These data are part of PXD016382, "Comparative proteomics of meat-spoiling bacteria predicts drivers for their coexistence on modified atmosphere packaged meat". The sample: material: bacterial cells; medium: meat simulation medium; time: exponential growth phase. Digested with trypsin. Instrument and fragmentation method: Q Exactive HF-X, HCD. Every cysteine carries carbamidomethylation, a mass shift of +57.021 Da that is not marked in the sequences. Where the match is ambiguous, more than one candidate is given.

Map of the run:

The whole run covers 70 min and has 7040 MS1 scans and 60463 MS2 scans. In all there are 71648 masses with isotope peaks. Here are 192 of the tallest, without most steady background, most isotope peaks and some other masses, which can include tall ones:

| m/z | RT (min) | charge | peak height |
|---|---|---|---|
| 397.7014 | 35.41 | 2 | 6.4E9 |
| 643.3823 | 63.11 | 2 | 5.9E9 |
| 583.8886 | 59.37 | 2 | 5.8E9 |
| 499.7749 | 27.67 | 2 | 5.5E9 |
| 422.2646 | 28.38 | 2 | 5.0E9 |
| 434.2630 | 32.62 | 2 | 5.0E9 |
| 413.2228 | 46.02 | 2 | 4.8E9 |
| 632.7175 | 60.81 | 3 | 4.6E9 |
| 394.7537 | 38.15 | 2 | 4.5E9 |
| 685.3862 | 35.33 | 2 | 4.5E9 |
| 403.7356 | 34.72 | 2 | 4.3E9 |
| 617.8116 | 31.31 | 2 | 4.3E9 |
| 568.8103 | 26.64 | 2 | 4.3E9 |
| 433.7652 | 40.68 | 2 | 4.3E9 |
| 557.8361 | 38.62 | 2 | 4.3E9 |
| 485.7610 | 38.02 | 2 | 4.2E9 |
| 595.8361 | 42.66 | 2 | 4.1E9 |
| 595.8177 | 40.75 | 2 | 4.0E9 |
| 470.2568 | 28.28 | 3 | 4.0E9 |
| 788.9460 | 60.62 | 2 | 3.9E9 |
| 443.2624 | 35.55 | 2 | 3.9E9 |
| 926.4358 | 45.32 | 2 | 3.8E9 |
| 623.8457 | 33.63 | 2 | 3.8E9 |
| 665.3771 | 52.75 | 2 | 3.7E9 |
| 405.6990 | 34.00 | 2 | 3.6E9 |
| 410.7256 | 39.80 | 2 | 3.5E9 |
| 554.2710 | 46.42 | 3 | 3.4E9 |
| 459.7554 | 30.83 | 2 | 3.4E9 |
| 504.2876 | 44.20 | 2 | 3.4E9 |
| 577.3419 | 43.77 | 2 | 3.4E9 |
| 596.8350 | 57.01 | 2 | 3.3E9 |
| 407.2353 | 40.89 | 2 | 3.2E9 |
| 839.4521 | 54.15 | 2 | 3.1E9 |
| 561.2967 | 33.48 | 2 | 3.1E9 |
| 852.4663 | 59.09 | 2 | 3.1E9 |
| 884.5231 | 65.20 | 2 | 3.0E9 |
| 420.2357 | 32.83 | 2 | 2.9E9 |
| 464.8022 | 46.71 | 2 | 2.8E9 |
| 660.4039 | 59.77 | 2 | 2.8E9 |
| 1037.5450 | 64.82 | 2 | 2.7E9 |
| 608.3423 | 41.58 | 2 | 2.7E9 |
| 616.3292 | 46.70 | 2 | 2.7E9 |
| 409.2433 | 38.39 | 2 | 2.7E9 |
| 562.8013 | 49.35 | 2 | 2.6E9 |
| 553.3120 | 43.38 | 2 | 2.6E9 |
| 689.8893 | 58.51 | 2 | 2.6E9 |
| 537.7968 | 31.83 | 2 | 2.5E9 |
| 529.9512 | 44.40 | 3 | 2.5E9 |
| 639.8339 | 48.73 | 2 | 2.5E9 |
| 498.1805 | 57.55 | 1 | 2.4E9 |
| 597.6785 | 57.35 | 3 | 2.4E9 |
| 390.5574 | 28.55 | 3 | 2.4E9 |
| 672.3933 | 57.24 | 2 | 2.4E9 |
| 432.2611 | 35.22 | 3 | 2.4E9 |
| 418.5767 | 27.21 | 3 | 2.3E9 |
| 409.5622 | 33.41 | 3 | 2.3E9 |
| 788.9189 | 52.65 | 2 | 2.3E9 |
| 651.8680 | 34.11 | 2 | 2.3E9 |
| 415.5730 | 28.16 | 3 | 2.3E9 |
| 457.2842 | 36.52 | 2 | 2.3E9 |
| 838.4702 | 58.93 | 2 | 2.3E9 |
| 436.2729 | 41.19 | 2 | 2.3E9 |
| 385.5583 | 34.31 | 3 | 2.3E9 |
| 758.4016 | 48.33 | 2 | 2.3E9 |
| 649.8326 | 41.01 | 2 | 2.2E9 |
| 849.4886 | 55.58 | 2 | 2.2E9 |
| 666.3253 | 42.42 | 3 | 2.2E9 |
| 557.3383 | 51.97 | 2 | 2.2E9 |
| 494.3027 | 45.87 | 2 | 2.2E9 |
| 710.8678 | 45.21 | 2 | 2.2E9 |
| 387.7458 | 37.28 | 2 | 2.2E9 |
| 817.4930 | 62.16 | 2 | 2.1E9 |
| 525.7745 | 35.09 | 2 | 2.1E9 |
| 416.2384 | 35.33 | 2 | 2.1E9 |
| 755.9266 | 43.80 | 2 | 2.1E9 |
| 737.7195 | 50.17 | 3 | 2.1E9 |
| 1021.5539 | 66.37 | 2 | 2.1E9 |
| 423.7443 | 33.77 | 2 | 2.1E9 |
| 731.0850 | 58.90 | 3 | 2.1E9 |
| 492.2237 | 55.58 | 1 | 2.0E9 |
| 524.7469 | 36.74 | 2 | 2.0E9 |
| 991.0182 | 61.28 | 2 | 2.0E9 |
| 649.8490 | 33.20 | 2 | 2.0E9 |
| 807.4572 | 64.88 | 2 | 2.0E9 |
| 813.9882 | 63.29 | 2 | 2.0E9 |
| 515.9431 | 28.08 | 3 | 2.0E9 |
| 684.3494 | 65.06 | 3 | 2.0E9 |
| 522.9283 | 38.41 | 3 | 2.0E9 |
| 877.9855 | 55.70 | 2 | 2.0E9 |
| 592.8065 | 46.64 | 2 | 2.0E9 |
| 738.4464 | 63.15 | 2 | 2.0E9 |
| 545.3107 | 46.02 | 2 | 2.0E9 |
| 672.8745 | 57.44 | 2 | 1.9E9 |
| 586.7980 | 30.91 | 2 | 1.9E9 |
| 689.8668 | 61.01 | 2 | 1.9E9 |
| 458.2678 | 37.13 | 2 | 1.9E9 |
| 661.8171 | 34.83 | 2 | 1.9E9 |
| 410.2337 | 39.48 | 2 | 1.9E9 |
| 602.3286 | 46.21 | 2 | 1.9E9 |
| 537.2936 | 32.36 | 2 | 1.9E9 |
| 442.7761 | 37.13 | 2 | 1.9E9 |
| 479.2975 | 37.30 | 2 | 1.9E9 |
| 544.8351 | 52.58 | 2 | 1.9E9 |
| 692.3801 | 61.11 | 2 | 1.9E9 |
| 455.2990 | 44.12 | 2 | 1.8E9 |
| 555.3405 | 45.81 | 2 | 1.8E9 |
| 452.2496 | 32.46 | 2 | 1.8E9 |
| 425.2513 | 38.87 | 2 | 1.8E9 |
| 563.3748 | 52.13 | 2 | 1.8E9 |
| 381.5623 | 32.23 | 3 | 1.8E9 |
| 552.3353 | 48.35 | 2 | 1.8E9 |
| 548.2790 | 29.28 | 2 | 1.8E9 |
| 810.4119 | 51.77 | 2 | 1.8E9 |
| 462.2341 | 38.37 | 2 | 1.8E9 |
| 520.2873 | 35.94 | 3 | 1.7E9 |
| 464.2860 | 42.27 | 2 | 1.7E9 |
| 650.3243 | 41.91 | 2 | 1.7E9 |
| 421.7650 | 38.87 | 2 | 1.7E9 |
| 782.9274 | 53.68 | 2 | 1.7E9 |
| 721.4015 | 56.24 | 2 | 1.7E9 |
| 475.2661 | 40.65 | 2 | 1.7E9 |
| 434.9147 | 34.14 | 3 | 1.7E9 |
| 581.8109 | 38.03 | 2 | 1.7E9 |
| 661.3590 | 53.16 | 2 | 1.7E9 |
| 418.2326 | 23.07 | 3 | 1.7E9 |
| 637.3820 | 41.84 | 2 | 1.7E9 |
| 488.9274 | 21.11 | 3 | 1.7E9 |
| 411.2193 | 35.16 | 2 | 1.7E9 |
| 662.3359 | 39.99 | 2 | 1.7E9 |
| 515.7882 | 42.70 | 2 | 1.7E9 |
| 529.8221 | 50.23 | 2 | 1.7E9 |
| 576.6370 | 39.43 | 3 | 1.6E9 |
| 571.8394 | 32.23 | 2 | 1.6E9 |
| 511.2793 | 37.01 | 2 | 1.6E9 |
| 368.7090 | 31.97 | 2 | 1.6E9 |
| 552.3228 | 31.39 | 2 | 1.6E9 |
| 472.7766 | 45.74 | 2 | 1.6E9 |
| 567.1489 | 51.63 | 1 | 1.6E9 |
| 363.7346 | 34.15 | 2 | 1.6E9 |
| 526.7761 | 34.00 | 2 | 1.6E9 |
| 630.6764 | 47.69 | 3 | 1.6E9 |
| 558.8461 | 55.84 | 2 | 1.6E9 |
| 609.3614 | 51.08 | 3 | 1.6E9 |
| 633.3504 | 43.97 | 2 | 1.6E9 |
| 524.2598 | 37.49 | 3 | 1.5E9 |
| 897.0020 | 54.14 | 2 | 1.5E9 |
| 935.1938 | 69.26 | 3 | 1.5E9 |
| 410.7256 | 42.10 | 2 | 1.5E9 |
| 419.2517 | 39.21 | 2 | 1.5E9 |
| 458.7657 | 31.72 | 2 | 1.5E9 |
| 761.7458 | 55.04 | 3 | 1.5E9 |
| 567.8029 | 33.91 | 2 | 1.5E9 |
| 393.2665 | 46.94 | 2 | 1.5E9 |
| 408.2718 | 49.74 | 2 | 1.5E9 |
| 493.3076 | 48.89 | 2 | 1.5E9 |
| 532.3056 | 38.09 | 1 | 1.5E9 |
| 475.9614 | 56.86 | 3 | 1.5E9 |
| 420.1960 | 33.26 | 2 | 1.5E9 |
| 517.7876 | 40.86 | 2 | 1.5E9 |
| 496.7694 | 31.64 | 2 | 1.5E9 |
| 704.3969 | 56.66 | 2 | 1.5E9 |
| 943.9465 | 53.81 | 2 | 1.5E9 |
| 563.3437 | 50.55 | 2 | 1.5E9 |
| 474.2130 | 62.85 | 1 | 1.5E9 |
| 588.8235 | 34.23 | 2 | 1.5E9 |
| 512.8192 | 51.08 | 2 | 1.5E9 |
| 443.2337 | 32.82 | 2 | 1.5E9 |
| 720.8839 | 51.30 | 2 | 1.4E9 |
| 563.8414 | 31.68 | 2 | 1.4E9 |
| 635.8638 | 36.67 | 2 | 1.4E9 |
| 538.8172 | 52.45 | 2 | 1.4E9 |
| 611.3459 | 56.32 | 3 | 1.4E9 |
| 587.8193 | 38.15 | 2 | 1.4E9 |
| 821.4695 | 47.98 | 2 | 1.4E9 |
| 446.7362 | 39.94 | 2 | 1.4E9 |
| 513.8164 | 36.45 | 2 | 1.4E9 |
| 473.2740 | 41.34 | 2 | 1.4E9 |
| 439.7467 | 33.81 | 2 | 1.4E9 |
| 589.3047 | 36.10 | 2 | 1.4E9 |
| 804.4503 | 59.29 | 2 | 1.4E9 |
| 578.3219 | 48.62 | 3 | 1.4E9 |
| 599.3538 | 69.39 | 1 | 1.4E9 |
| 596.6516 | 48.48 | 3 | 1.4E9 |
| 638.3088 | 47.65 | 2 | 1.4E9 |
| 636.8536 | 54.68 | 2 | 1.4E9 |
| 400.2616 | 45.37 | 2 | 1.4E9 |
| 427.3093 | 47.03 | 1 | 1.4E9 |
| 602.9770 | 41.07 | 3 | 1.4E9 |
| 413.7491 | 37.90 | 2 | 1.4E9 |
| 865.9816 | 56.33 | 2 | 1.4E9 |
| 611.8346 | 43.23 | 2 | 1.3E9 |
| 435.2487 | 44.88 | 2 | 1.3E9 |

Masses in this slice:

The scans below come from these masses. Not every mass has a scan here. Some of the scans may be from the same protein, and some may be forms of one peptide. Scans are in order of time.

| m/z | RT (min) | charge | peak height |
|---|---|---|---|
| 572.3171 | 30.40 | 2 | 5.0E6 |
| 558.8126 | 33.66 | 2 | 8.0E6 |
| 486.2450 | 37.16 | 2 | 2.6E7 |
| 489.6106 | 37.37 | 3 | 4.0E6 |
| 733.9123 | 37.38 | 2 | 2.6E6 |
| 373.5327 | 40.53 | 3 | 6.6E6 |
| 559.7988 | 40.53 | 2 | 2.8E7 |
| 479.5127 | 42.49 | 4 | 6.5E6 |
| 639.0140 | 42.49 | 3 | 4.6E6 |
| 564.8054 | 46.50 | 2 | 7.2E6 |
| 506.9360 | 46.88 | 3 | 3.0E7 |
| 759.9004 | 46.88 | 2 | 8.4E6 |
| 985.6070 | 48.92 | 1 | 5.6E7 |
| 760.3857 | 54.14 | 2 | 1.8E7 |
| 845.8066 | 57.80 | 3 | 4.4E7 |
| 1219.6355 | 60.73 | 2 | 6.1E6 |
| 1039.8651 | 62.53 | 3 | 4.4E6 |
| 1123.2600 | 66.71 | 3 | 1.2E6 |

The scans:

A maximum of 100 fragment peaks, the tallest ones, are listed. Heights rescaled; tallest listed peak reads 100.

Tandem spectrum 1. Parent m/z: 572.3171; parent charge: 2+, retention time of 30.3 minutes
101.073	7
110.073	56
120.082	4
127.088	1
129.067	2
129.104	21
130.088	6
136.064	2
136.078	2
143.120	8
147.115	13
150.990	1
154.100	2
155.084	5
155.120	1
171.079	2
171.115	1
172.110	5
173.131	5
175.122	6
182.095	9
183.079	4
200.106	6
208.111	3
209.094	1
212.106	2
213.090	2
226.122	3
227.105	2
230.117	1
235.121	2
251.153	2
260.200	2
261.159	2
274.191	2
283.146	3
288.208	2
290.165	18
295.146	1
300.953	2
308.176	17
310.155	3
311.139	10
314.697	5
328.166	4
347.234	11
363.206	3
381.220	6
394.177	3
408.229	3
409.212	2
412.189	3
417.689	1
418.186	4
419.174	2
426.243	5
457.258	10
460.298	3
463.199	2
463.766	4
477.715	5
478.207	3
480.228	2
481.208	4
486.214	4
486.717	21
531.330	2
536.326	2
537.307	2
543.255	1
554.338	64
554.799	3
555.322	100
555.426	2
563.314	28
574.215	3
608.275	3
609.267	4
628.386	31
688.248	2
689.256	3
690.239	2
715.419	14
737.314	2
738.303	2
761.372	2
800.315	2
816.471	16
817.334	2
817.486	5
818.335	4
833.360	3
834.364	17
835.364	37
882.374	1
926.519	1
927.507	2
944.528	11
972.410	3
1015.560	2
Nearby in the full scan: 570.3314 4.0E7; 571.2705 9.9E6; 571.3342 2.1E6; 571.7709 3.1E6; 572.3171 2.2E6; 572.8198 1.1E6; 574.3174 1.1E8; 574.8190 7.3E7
Explained peaks: 175.122 is y1 +R; 274.191 is y2 +V; 460.298 is y4 +SV; 531.330 is y5 +A; 628.386 is y6 +P; 314.697 is y6++; 715.419 is y7 +S; 816.471 is y8 +T; 944.528 is y9 +Q; 1015.560 is y10 +A; 200.106 is b2 +QA; 328.166 is b3 +Q; 926.519 is y9-H2O; 927.507 is y9-NH3; 463.766 is y9-H2O++; 182.095 is b2-H2O; 183.079 is b2-NH3; 310.155 is b3-H2O; 311.139 is b3-NH3; 412.189 is b4-NH3; 101.073 is a1; 172.110 is a2; 563.314 is precursor-H2O++
Rank 1: QAQTSPASVVR, very high
From: MurR/RpiR family transcriptional regulator (CNY62_06670, A0A1D2LF25)

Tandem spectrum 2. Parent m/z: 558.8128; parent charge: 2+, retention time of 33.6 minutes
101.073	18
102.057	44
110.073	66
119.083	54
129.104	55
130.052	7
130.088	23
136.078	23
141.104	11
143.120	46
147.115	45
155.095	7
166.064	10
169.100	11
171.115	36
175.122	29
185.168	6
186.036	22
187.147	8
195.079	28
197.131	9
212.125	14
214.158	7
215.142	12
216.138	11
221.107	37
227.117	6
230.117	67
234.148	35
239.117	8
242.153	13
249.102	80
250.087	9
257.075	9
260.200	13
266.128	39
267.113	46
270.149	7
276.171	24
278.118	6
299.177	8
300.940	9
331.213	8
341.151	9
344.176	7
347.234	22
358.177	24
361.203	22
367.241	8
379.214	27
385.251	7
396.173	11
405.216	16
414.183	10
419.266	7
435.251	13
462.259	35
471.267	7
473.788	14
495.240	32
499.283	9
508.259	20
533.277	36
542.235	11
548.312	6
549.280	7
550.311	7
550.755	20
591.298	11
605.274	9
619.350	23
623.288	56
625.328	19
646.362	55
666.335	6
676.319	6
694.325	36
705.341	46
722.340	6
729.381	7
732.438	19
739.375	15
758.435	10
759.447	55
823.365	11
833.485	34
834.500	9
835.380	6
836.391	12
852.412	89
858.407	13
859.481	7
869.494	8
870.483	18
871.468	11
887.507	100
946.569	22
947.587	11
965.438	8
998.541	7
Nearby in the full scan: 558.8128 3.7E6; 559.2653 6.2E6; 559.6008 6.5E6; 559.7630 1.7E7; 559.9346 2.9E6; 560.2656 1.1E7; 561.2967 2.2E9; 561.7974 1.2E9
Explained peaks: 175.122 is y1 +R; 276.171 is y2 +T; 405.216 is y3 +E; 533.277 is y4 +Q; 646.362 is y5 +L; 759.447 is y6 +L; 887.507 is y7 +Q; 230.117 is b2 +TQ; 358.177 is b3 +Q; 471.267 is b4 +L; 869.494 is y7-H2O; 870.483 is y7-NH3; 435.251 is y7-H2O++; 998.541 is y8-NH3; 499.283 is y8-H2O++; 341.151 is b3-NH3; 101.073 is immonium Q; 102.057 is immonium E
Rank 1: TQQLLQETR, very high
From: MurR/RpiR family transcriptional regulator (CNY62_06670, A0A1D2LF25)
Probably co-isolated: HQLEDAENNYDLSK, charge 3, m/z 559.27; its peaks: 147.115 is y1; 234.148 is y2; 266.128 is b2; 347.234 is y3; 379.214 is b3; 462.259 is y4; 508.259 is b4; 623.288 is b5; 625.328 is y5; 694.325 is b6; 739.375 is y6

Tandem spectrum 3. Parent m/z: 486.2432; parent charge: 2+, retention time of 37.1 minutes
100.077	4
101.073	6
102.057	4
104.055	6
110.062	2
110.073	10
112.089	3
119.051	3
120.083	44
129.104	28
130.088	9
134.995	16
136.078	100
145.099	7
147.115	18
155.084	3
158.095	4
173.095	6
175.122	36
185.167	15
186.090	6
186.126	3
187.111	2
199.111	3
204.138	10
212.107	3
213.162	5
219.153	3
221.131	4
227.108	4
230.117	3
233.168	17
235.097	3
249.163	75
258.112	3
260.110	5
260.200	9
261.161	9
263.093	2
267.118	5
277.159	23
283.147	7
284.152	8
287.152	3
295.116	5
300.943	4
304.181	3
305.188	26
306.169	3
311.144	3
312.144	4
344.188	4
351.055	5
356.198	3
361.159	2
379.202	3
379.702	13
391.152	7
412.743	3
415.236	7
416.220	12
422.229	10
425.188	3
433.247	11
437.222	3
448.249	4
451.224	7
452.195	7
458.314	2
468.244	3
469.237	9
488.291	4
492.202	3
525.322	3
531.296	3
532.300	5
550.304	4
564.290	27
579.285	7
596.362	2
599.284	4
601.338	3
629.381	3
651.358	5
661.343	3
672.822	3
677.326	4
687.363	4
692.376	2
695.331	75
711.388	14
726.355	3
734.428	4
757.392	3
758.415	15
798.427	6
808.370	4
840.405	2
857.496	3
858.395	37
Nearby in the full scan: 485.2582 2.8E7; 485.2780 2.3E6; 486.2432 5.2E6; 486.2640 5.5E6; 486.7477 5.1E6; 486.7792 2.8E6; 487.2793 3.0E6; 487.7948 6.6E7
Explained peaks: 147.115 is y1 +K; 204.138 is y2 +G; 305.188 is y3 +T; 433.247 is y4 +Q; 564.290 is y5 +M; 695.331 is y6 +M; 858.395 is y7 +Y; 277.159 is b2 +IY; 129.104 is y1-H2O; 130.088 is y1-NH3; 186.126 is y2-H2O; 187.111 is y2-NH3; 415.236 is y4-H2O; 416.220 is y4-NH3; 677.326 is y6-H2O; 249.163 is a2; 212.107 is int QT-H2O; 230.117 is int QT; 235.097 is int MM-CO; 260.110 is int MQ; 263.093 is int MM; 267.118 is int YM-CO; 295.116 is int YM; 361.159 is int MQT; 391.152 is int MMQ; 492.202 is int MMQT; 101.073 is immonium Q; 104.055 is immonium M; 136.078 is immonium Y
Rank 1: IYMMQTGK, very high
From: Elongation factor 4 (lepA, A0A1D2JX39)

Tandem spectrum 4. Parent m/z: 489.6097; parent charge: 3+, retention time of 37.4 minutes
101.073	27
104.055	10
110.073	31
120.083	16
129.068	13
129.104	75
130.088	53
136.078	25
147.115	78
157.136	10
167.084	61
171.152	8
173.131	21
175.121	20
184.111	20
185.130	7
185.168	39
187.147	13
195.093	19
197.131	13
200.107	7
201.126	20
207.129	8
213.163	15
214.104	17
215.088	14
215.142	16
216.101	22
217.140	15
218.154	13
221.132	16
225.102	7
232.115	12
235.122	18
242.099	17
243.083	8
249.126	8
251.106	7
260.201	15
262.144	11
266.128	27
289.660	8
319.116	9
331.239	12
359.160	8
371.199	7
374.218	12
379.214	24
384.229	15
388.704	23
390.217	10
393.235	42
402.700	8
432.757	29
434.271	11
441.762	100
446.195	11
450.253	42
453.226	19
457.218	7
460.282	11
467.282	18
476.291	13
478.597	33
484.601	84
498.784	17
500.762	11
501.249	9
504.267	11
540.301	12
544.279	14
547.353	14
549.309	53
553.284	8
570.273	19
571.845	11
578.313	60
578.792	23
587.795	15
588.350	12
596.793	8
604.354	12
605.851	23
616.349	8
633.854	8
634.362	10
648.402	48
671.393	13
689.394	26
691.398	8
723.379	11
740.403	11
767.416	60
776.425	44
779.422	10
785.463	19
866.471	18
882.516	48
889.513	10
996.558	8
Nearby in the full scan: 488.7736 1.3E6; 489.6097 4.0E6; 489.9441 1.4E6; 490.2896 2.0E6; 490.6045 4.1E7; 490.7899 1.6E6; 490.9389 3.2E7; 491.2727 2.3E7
Explained peaks: 147.115 is y1 +K; 218.154 is y2 +A; 331.239 is y3 +I; 460.282 is y4 +E; 689.394 is y6 +TQ; 776.425 is y7 +S; 889.513 is y8 +L; 195.093 is b2 +GH; 266.128 is b3 +A; 379.214 is b4 +I; 450.253 is b5 +A; 578.313 is b6 +Q; 289.660 is b6++; 691.398 is b7 +L; 129.104 is y1-H2O; 130.088 is y1-NH3; 201.126 is y2-NH3; 359.160 is int TQE; 371.199 is int QEI; 384.229 is int AIAQ; 446.195 is int STQE; 101.073 is immonium Q; 110.073 is immonium H
Rank 1: GHAIAQLSTQEIAK, very high
From: MurR/RpiR family transcriptional regulator (CNY62_06670, A0A1D2LF25)
Probably co-isolated: QMITNPHTISSIK, charge 3, m/z 490.61; its peaks: 260.201 is y2; 434.271 is y4; 547.353 is y5; 648.402 is y6; 785.463 is y7; 882.516 is y8; 996.558 is y9

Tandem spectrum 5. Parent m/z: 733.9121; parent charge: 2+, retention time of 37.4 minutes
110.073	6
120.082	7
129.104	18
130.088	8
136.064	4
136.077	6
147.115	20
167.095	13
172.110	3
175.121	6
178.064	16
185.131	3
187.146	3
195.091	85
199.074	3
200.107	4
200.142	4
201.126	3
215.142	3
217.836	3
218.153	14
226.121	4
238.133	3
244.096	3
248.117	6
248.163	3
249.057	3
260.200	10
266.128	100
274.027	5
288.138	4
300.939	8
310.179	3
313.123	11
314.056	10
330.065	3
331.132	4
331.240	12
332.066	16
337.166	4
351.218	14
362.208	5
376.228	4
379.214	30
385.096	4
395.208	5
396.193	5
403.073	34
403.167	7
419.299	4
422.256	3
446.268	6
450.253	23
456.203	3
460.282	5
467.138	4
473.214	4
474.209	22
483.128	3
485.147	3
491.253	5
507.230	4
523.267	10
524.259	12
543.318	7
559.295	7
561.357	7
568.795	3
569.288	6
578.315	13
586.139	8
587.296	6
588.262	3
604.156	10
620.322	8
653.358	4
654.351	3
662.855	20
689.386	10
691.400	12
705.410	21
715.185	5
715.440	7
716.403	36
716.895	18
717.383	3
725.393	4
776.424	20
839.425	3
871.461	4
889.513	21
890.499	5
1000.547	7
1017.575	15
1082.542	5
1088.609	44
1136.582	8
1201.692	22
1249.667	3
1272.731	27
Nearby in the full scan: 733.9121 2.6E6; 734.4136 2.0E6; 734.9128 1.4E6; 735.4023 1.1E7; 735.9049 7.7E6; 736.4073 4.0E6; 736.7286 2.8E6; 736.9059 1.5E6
The same neutral mass as scan 4, at another charge and at about the same time. The peaks in common include scan 4's b7, y1, y2, y3, y4, y6, y7 and y8.
Explained peaks: 147.115 is y1 +K; 218.153 is y2 +A; 331.240 is y3 +I; 460.282 is y4 +E; 689.386 is y6 +TQ; 776.424 is y7 +S; 889.513 is y8 +L; 1017.575 is y9 +Q; 1088.609 is y10 +A; 1201.692 is y11 +I; 1272.731 is y12 +A; 705.410 is y13++ +H; 195.091 is b2 +GH; 266.128 is b3 +A; 379.214 is b4 +I; 450.253 is b5 +A; 578.315 is b6 +Q; 691.400 is b7 +L; 1136.582 is b11; 568.795 is b11++; 1249.667 is b12 +I; 129.104 is y1-H2O; 130.088 is y1-NH3; 200.142 is y2-H2O; 201.126 is y2-NH3; 1000.547 is y9-NH3; 248.117 is b3-H2O; 167.095 is a2; 238.133 is a3; 351.218 is a4; 422.256 is a5; 725.393 is precursor-NH3++; 172.110 is int AQ-CO; 185.131 is int AI; 200.107 is int AQ; 110.073 is immonium H
Rank 1: GHAIAQLSTQEIAK, very high
From: MurR/RpiR family transcriptional regulator (CNY62_06670, A0A1D2LF25)

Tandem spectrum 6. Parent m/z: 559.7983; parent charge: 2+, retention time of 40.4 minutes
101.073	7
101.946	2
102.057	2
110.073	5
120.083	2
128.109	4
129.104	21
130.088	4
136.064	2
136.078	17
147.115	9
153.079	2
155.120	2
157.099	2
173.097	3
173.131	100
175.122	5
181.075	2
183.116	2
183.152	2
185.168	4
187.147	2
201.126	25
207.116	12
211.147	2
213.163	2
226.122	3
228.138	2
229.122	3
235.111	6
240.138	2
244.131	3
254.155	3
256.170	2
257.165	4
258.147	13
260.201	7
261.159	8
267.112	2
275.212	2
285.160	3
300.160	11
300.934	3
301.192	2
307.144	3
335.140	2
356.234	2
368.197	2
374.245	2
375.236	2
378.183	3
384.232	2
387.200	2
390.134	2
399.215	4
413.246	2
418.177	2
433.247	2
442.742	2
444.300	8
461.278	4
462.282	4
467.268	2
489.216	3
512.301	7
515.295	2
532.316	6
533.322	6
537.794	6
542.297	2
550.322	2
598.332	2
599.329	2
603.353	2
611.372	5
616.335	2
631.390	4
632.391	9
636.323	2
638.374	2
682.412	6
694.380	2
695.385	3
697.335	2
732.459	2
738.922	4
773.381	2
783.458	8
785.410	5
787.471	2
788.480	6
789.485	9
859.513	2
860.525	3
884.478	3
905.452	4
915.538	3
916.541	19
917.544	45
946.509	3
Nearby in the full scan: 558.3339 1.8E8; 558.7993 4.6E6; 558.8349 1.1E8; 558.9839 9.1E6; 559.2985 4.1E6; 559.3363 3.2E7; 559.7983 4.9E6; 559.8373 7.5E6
Explained peaks: 147.115 is y1 +K; 785.410 is y7; 884.478 is y8 +V; 442.742 is y8++; 235.111 is b2 +SF; 129.104 is y1-H2O; 130.088 is y1-NH3; 201.126 is y2-NH3; 207.116 is a2; 102.057 is immonium E; 110.073 is immonium H; 120.083 is immonium F
Rank 1: SFVGLHMEAK, moderate
From: DeoR/GlpR transcriptional regulator (iolR, A0A1D2KT05), if the peptide is right

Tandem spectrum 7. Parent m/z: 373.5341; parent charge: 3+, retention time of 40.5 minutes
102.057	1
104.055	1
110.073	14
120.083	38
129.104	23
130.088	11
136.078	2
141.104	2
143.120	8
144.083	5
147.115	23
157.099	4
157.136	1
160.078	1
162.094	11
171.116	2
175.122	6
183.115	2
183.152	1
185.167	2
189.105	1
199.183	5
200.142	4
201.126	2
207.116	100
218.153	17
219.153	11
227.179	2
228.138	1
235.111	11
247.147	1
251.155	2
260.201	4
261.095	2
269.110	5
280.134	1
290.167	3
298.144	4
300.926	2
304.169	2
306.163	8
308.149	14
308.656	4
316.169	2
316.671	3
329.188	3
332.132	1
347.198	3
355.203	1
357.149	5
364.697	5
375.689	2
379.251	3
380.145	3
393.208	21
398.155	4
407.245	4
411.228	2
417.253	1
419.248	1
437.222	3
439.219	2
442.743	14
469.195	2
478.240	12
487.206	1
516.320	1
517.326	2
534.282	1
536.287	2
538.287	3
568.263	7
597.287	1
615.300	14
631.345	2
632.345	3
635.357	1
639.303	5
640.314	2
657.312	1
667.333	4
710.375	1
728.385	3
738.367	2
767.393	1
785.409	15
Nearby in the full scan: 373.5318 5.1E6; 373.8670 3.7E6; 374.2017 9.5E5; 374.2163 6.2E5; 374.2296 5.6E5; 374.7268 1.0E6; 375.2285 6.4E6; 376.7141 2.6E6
Explained peaks: 147.115 is y1 +K; 218.153 is y2 +A; 347.198 is y3 +E; 478.240 is y4 +M; 615.300 is y5 +H; 728.385 is y6 +L; 364.697 is y6++; 785.409 is y7 +G; 393.208 is y7++; 442.743 is y8++ +V; 235.111 is b2 +SF; 129.104 is y1-H2O; 130.088 is y1-NH3; 200.142 is y2-H2O; 201.126 is y2-NH3; 329.188 is y3-H2O; 597.287 is y5-H2O; 710.375 is y6-H2O; 767.393 is y7-H2O; 316.169 is b3-H2O; 207.116 is a2; 143.120 is int GL-CO; 157.099 is int VG; 171.116 is int GL; 219.153 is int FV-CO; 247.147 is int FV; 251.155 is int LH; 261.095 is int ME; 269.110 is int HM; 304.169 is int FVG; 332.132 is int MEA; 380.145 is int HME-H2O; 398.155 is int HME; 407.245 is int VGLH; 417.253 is int FVGL; 439.219 is int GLHM; 469.195 is int HMEA; 102.057 is immonium E; 104.055 is immonium M; 110.073 is immonium H; 120.083 is immonium F
Rank 1: SFVGLHMEAK, very high
From: DeoR/GlpR transcriptional regulator (iolR, A0A1D2KT05)

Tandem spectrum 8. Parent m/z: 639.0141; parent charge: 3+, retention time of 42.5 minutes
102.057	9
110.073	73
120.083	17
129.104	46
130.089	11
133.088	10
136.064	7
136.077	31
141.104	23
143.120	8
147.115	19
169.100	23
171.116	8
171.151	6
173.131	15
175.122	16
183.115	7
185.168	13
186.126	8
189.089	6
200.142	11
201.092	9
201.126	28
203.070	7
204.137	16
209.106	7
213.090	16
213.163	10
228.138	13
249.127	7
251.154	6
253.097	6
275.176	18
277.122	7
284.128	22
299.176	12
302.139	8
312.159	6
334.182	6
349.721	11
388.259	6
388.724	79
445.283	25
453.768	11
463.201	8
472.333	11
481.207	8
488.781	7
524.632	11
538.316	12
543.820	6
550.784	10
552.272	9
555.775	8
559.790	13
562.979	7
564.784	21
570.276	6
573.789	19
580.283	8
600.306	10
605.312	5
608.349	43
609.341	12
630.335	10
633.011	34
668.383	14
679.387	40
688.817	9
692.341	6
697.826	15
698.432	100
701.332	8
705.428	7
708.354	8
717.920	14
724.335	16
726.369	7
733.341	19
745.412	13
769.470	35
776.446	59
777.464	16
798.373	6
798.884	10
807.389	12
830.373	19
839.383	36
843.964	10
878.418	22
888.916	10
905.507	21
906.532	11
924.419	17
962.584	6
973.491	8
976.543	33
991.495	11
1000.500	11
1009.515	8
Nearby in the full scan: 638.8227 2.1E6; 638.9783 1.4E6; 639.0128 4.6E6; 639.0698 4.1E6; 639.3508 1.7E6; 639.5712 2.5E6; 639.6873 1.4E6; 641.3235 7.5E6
Explained peaks: 175.122 is y1 +R; 472.333 is y4 +ALL; 698.432 is y6 +PE; 349.721 is y6++; 769.470 is y7 +A; 906.532 is y8 +H; 453.768 is y8++; 668.383 is y12++; 717.920 is y13++ +V; 524.632 is y14+++ +H; 843.964 is y15++ +D; 562.979 is y15+++; 481.207 is b4; 580.283 is b5 +V; 1009.515 is b9; 573.789 is b10++ +H; 976.543 is y9-NH3; 463.201 is b4-H2O; 991.495 is b9-H2O; 564.784 is b10-H2O++; 600.306 is b11-H2O++; 102.057 is a1; 201.126 is a2; 633.011 is precursor-H2O+++; 110.073 is immonium H
Rank 1: EVDHVLQTSHAPEALLR, very high
From: MurR/RpiR family transcriptional regulator (CNY62_06670, A0A1D2LF25)

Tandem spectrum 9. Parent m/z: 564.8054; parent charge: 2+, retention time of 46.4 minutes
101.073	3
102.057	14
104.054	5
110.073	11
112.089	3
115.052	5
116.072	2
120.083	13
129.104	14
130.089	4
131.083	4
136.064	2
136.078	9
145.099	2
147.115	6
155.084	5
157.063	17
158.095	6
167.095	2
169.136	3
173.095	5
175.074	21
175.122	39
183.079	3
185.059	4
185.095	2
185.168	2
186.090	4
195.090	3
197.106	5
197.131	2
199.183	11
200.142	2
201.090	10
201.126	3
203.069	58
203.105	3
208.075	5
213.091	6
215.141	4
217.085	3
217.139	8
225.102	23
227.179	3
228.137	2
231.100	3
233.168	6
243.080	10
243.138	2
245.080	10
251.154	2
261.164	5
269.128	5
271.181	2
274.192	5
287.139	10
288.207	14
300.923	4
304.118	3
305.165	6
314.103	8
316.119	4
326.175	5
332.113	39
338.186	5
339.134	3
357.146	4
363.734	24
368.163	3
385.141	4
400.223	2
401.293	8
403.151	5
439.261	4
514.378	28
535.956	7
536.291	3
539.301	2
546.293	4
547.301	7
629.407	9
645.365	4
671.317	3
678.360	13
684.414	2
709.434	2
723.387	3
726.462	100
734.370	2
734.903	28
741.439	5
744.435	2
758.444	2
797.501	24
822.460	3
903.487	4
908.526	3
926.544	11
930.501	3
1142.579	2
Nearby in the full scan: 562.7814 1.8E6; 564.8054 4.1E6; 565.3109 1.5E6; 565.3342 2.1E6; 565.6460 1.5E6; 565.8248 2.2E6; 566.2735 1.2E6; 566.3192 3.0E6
Explained peaks: 175.122 is y1 +R; 288.207 is y2 +I; 401.293 is y3 +L; 514.378 is y4 +I; 629.407 is y5 +D; 726.462 is y6 +P; 363.734 is y6++; 797.501 is y7 +A; 926.544 is y8 +E; 203.069 is b2 +SD; 332.113 is b3 +E; 403.151 is b4 +A; 158.095 is y1-NH3; 271.181 is y2-NH3; 709.434 is y6-NH3; 908.526 is y8-H2O; 185.059 is b2-H2O; 314.103 is b3-H2O; 385.141 is b4-H2O; 175.074 is a2; 304.118 is a3; 173.095 is int EA-CO; 183.079 is int EA-H2O; 185.095 is int PD-CO; 199.183 is int IL-CO; 201.090 is int EA; 213.091 is int PD; 217.085 is int DE-CO; 227.179 is int IL; 245.080 is int DE; 316.119 is int DEA; 326.175 is int PDI; 439.261 is int PDIL; 102.057 is immonium E; 112.089 is immonium R-NH3
Rank 1: SDEAPDILIR, very high
From: MurR/RpiR family transcriptional regulator (CNY62_06670, A0A1D2LF25)

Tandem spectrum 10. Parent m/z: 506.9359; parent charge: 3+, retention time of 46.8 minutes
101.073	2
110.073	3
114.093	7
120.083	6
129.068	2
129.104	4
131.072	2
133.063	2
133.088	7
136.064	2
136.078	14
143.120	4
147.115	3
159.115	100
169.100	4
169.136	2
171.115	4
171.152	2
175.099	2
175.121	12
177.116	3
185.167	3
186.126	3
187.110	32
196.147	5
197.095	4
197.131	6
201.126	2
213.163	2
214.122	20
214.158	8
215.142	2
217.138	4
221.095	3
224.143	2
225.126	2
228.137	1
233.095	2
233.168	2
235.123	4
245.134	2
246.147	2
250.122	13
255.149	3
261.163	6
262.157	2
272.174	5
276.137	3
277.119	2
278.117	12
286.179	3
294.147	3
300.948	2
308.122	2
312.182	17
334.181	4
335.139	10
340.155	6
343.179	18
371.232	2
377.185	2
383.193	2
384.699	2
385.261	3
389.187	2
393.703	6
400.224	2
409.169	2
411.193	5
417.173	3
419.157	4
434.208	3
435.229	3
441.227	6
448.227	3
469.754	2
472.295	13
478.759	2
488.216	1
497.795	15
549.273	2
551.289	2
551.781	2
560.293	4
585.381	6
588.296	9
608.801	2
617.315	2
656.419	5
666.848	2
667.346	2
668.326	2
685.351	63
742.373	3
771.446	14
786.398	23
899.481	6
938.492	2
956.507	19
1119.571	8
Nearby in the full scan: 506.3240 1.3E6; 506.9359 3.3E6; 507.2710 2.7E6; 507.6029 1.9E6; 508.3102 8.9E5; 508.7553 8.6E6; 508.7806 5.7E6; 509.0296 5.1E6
Explained peaks: 175.121 is y1 +R; 312.182 is y2 +H; 441.227 is y3 +E; 588.296 is y4 +F; 685.351 is y5 +P; 343.179 is y5++; 786.398 is y6 +T; 393.703 is y6++; 899.481 is y7 +L; 956.507 is y8 +G; 478.759 is y8++; 1119.571 is y9 +Y; 560.293 is y9++; 617.315 is y10++ +N; 666.848 is y11++ +V; 187.110 is b2 +SV; 286.179 is b3 +V; 400.224 is b4 +N; 667.346 is y5-H2O; 668.326 is y5-NH3; 384.699 is y6-H2O++; 938.492 is y8-H2O; 469.754 is y8-H2O++; 551.289 is y9-H2O++; 551.781 is y9-NH3++; 608.801 is y10-NH3++; 169.100 is b2-H2O; 383.193 is b4-NH3; 159.115 is a2; 143.120 is int GL-CO; 171.115 is int GL; 186.126 is int VN-CO; 197.131 is int LT-H2O; 214.122 is int VN; 215.142 is int LT; 217.138 is int PF-CO; 221.095 is int YG; 245.134 is int PF; 250.122 is int NY-CO; 278.117 is int NY; 334.181 is int YGL; 335.139 is int NYG; 377.185 is int VNY; 434.208 is int VNYG; 435.229 is int YGLT; 448.227 is int NYGL; 110.073 is immonium H; 120.083 is immonium F; 136.078 is immonium Y
Rank 1: SVVNYGLTPFEHR, very high
From: DeoR/GlpR transcriptional regulator (iolR, A0A1D2KT05)

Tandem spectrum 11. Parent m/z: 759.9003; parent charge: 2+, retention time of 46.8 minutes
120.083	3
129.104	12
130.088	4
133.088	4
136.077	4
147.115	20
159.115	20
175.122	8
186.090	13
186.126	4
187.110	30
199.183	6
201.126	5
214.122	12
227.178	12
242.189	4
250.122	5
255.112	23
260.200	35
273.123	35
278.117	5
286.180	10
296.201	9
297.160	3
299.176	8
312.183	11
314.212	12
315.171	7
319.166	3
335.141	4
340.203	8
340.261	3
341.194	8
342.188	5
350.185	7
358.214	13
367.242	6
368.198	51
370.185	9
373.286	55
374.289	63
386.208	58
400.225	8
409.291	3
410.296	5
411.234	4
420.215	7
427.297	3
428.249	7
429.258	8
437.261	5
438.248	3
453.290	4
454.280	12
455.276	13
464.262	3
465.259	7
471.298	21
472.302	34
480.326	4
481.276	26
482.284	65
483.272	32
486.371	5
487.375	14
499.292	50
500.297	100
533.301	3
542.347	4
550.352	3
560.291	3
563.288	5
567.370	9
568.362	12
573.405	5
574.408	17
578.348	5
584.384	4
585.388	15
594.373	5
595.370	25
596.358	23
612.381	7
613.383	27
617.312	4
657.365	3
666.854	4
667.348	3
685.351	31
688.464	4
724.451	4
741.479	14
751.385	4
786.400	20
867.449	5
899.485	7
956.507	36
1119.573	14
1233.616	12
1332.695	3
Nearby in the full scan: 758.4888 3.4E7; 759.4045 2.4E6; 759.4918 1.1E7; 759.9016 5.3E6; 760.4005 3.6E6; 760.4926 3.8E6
Same neutral mass as scan 10, in a different charge state and at about the same time. Recurring here: scan 10's y2, y5, y6, y7, y8, y9, y9++ and y10++.
Explained peaks: 175.122 is y1 +R; 312.183 is y2 +H; 685.351 is y5 +PFE; 786.400 is y6 +T; 899.485 is y7 +L; 956.507 is y8 +G; 1119.573 is y9 +Y; 560.291 is y9++; 1233.616 is y10 +N; 617.312 is y10++; 1332.695 is y11 +V; 187.110 is b2 +SV; 286.180 is b3 +V; 400.225 is b4 +N; 563.288 is b5 +Y; 159.115 is a2; 751.385 is precursor-NH3++; 120.083 is immonium F; 136.077 is immonium Y
Rank 1: SVVNYGLTPFEHR, very high
From: DeoR/GlpR transcriptional regulator (iolR, A0A1D2KT05)

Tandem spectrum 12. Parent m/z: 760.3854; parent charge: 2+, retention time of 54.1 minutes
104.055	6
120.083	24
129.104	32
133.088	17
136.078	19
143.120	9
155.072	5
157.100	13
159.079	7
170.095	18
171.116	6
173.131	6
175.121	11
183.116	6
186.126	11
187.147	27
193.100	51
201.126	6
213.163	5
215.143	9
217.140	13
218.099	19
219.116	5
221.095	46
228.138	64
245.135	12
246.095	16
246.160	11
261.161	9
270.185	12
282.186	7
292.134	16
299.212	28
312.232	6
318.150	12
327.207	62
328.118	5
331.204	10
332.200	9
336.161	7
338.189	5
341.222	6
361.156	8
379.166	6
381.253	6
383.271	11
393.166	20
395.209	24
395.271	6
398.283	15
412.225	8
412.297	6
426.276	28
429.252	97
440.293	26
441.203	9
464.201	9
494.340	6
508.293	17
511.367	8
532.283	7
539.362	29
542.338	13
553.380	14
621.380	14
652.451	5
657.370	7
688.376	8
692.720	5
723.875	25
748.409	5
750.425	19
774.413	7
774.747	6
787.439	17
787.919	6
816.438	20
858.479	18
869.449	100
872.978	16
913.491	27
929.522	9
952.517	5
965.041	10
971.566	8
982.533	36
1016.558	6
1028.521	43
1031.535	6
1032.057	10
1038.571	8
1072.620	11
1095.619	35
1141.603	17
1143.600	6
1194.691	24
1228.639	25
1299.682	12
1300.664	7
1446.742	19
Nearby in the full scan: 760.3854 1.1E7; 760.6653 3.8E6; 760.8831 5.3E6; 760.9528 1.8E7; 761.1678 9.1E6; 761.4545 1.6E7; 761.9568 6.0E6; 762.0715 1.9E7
Explained peaks: 175.121 is y1 +R; 338.189 is y2 +Y; 395.209 is y3 +G; 508.293 is y4 +I; 621.380 is y5 +I; 750.425 is y6 +E; 913.491 is y7 +Y; 1028.521 is y8 +D; 1141.603 is y9 +L; 1228.639 is y10 +S; 1299.682 is y11 +A; 221.095 is b2 +GY; 292.134 is b3 +A; 379.166 is b4 +S; 361.156 is b4-H2O; 193.100 is a2; 136.078 is immonium Y
Rank 1: GYASLDYEIIGYR, very high
From: Elongation factor 4 (lepA, A0A1D2JX39)
Probably co-isolated: GVAVVIIPDDIPANK, charge 2, m/z 760.95; its peaks: 157.100 is b2; 228.138 is b3; 261.161 is y2; 327.207 is b4; 332.200 is y3; 426.276 is b5; 429.252 is y4; 539.362 is b6; 542.338 is y5; 652.451 is b7; 657.370 is y6; 869.449 is y8; 982.533 is y9; 1095.619 is y10; 1194.691 is y11

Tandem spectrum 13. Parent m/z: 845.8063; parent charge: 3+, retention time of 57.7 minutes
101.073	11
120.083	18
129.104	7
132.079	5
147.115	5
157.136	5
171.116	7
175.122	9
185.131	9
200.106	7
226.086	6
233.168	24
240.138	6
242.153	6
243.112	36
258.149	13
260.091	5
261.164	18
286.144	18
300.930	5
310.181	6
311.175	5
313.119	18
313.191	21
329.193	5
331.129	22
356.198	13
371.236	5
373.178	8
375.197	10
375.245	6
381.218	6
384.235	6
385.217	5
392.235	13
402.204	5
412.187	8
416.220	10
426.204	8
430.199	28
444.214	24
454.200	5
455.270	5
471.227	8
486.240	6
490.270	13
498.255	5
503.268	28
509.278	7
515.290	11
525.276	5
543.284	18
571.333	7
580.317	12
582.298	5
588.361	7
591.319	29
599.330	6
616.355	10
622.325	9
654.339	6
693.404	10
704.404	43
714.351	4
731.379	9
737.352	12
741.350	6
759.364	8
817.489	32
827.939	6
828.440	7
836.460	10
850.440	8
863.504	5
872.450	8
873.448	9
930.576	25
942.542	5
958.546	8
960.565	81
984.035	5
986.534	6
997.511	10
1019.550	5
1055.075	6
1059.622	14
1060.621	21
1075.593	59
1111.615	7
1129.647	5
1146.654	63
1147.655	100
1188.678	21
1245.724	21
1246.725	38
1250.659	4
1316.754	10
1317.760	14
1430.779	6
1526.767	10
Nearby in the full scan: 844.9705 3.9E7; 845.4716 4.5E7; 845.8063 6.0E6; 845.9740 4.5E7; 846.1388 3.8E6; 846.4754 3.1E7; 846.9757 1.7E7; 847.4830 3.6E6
Explained peaks: 175.122 is y1 +R; 622.325 is y6; 737.352 is y7 +D; 850.440 is y8 +I; 997.511 is y9 +F; 1526.767 is y14; 827.939 is y15++ +K; 984.035 is y18++ +AQI; 1019.550 is y19++ +A; 1055.075 is y20++ +A; 1111.615 is y21++ +L; 185.131 is b2 +IA; 313.191 is b3 +Q; 704.404 is b14-NH3++; 157.136 is a2; 101.073 is immonium Q; 120.083 is immonium F; 828.440 is y15++ 13C
Rank 1: IAQLAAAQIKPGDFIFIDSGTTTR isolated at M+1, high
From: DeoR/GlpR transcriptional regulator (iolR, A0A1D2KT05)

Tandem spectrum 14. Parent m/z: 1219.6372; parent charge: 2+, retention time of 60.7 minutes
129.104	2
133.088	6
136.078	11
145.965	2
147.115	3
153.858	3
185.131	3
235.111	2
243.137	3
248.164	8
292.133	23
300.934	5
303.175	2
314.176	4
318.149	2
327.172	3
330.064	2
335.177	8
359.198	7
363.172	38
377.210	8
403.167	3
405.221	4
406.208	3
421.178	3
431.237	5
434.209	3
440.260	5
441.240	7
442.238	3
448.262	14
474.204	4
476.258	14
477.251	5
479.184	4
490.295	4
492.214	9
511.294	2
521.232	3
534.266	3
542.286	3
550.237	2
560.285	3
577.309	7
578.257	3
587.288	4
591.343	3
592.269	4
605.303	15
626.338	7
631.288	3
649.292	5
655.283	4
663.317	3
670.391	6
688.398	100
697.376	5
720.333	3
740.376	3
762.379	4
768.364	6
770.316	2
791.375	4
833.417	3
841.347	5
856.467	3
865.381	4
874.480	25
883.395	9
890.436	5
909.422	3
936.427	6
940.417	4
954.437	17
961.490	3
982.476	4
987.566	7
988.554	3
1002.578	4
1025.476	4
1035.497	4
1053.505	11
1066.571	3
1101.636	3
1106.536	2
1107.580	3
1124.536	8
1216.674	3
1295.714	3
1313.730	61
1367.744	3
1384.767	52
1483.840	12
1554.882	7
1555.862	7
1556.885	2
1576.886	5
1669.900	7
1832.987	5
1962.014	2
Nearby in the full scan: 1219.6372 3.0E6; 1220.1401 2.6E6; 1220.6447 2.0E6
Explained peaks: no assignments
Rank 1: unidentified

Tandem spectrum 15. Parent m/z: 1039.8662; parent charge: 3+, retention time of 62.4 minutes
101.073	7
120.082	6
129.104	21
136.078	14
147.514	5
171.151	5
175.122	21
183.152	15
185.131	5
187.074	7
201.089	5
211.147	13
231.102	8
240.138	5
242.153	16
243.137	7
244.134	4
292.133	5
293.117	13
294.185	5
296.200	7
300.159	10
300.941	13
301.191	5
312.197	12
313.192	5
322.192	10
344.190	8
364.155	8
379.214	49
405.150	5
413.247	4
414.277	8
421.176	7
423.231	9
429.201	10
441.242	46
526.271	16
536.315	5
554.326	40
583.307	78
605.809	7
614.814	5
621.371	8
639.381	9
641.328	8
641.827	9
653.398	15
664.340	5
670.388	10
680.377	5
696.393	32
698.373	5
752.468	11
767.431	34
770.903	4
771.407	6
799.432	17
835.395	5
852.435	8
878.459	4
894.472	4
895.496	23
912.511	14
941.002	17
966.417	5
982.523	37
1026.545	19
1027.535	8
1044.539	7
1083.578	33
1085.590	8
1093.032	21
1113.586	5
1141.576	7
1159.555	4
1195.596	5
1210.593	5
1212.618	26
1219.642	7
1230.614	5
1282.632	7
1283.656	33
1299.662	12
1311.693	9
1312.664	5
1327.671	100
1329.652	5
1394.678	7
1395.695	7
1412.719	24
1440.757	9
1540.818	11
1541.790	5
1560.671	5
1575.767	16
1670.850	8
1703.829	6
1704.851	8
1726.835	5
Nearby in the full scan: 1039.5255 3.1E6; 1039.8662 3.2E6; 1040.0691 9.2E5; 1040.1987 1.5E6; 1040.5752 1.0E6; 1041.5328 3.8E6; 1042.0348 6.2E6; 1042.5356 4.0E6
Explained peaks: 175.122 is y1 +R; 322.192 is y2 +F; 379.214 is y3 +G; 583.307 is y5 +GF; 696.393 is y6 +L; 767.431 is y7 +A; 895.496 is y8 +Q; 982.523 is y9 +S; 1083.578 is y10 +T; 1212.618 is y11 +E; 1283.656 is y12 +A; 1575.767 is y14 +YE; 1703.829 is y15 +Q; 187.074 is b2 +DA; 300.159 is b3 +L; 429.201 is b4 +E; 670.388 is b6 +KL; 799.432 is b7 +E; 912.511 is b8 +L; 614.814 is b11++ +NDS; 1299.662 is b12 +A; 1540.818 is b14 +LQ; 770.903 is b14++; 852.435 is b15++ +Y; 1210.593 is b22++; 878.459 is y8-NH3; 1195.596 is y11-NH3; 1394.678 is y13-H2O; 605.809 is b11-H2O++; 1282.632 is b12-NH3; 641.328 is b12-H2O++; 641.827 is b12-NH3++; 185.131 is int AL; 201.089 is int EA; 231.102 is int ET; 242.153 is int LQ; 243.137 is int LE; 292.133 is int QY; 293.117 is int YE; 313.192 is int ALQ; 364.155 is int YEA; 421.176 is int QYE; 101.073 is immonium Q; 120.082 is immonium F; 136.078 is immonium Y; 771.407 is b14++ 13C
Rank 1: DALEKLELNDSALQYEAETSQALGFGFR isolated at M+2, very high
From: Elongation factor 4 (lepA, A0A1D2JX39)

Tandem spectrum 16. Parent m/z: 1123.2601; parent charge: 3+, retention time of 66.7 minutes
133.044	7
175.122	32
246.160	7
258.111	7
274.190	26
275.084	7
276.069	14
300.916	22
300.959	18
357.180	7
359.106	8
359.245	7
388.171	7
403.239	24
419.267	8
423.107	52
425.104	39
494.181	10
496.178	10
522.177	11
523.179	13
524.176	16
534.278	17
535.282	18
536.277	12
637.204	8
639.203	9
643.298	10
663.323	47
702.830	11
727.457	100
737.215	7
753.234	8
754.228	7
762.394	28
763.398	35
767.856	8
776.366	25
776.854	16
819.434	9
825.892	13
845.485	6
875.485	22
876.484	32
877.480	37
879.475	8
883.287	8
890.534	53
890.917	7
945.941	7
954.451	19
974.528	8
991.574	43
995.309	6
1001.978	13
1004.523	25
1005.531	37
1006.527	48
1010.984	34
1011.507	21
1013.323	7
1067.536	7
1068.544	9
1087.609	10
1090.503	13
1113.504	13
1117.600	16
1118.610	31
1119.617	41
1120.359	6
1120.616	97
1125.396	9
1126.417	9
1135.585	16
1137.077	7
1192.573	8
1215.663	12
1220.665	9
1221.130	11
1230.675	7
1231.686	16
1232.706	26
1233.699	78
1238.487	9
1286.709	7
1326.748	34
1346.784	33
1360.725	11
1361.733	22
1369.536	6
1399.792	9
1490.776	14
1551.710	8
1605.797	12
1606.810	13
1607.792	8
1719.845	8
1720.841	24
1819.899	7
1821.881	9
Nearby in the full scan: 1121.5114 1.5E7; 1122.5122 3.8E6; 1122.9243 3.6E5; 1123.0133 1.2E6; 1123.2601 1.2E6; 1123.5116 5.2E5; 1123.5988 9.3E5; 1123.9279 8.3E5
Explained peaks: 175.122 is y1 +R; 246.160 is y2 +A; 359.245 is y3 +L; 727.457 is y7; 890.534 is y8 +Y; 991.574 is y9 +T; 1120.616 is y10 +E; 1233.699 is y11 +I; 1346.784 is y12 +L; 1192.573 is b11; 1551.710 is b14 +TEE; 776.366 is b14++; 825.892 is b15++ +V; 954.451 is b17++ +EQ; 1010.984 is b18++ +L; 1067.536 is b19++ +L; 974.528 is y9-NH3; 702.830 is b13-H2O++; 767.856 is b14-NH3++; 945.941 is b17-NH3++; 1001.978 is b18-H2O++; 357.180 is int VEQ
Rank 1: RFVSQATDDTATEEVEQLLIETYPTGLLAR isolated at M+1, high
From: Methionine ABC transporter (ATP-binding protein) (metN, A0A2X0RZC7)

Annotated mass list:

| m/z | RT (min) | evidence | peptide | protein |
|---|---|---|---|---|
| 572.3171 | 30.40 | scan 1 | QAQTSPASVVR | MurR/RpiR family transcriptional regulator (A0A1D2LF25) |
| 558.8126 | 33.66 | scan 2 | TQQLLQETR | MurR/RpiR family transcriptional regulator (A0A1D2LF25) |
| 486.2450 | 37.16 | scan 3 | IYMMQTGK | lepA |
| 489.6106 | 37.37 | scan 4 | GHAIAQLSTQEIAK | MurR/RpiR family transcriptional regulator (A0A1D2LF25) |
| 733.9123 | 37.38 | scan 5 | GHAIAQLSTQEIAK | MurR/RpiR family transcriptional regulator (A0A1D2LF25) |
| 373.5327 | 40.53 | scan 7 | SFVGLHMEAK | iolR |
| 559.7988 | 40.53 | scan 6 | SFVGLHMEAK (uncertain) | iolR, if the peptide is right |
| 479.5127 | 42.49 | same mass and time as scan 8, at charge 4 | EVDHVLQTSHAPEALLR | MurR/RpiR family transcriptional regulator (A0A1D2LF25) |
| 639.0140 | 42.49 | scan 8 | EVDHVLQTSHAPEALLR | MurR/RpiR family transcriptional regulator (A0A1D2LF25) |
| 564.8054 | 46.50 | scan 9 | SDEAPDILIR | MurR/RpiR family transcriptional regulator (A0A1D2LF25) |
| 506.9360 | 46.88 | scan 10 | SVVNYGLTPFEHR | iolR |
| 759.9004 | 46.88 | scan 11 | SVVNYGLTPFEHR | iolR |
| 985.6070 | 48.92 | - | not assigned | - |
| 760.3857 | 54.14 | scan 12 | GYASLDYEIIGYR | lepA |
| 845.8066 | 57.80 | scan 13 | IAQLAAAQIKPGDFIFIDSGTTTR isolated at M+1 | iolR |
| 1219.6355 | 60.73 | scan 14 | not assigned | - |
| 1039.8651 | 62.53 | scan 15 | DALEKLELNDSALQYEAETSQALGFGFR isolated at M+2 | lepA |
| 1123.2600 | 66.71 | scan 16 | RFVSQATDDTATEEVEQLLIETYPTGLLAR isolated at M+1 | metN |

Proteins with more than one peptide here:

- Scans 1, 2, 4, 5, 8 and 9: 5 peptides of MurR/RpiR family transcriptional regulator (CNY62_06670, A0A1D2LF25). These scans cover residues 31-55, 89-98, 221-237 and 266-274 of its 281 residues.
- Scans 3, 12 and 15: 3 peptides of Elongation factor 4 (lepA, A0A1D2JX39). These scans cover residues 232-239, 321-348 and 474-486 of its 610 residues.
- Scans 7, 10, 11 and 13: 3 peptides of DeoR/GlpR transcriptional regulator (iolR, A0A1D2KT05). These scans cover residues 57-69, 80-103 and 149-158 of its 252 residues. Scan 6 may belong here too.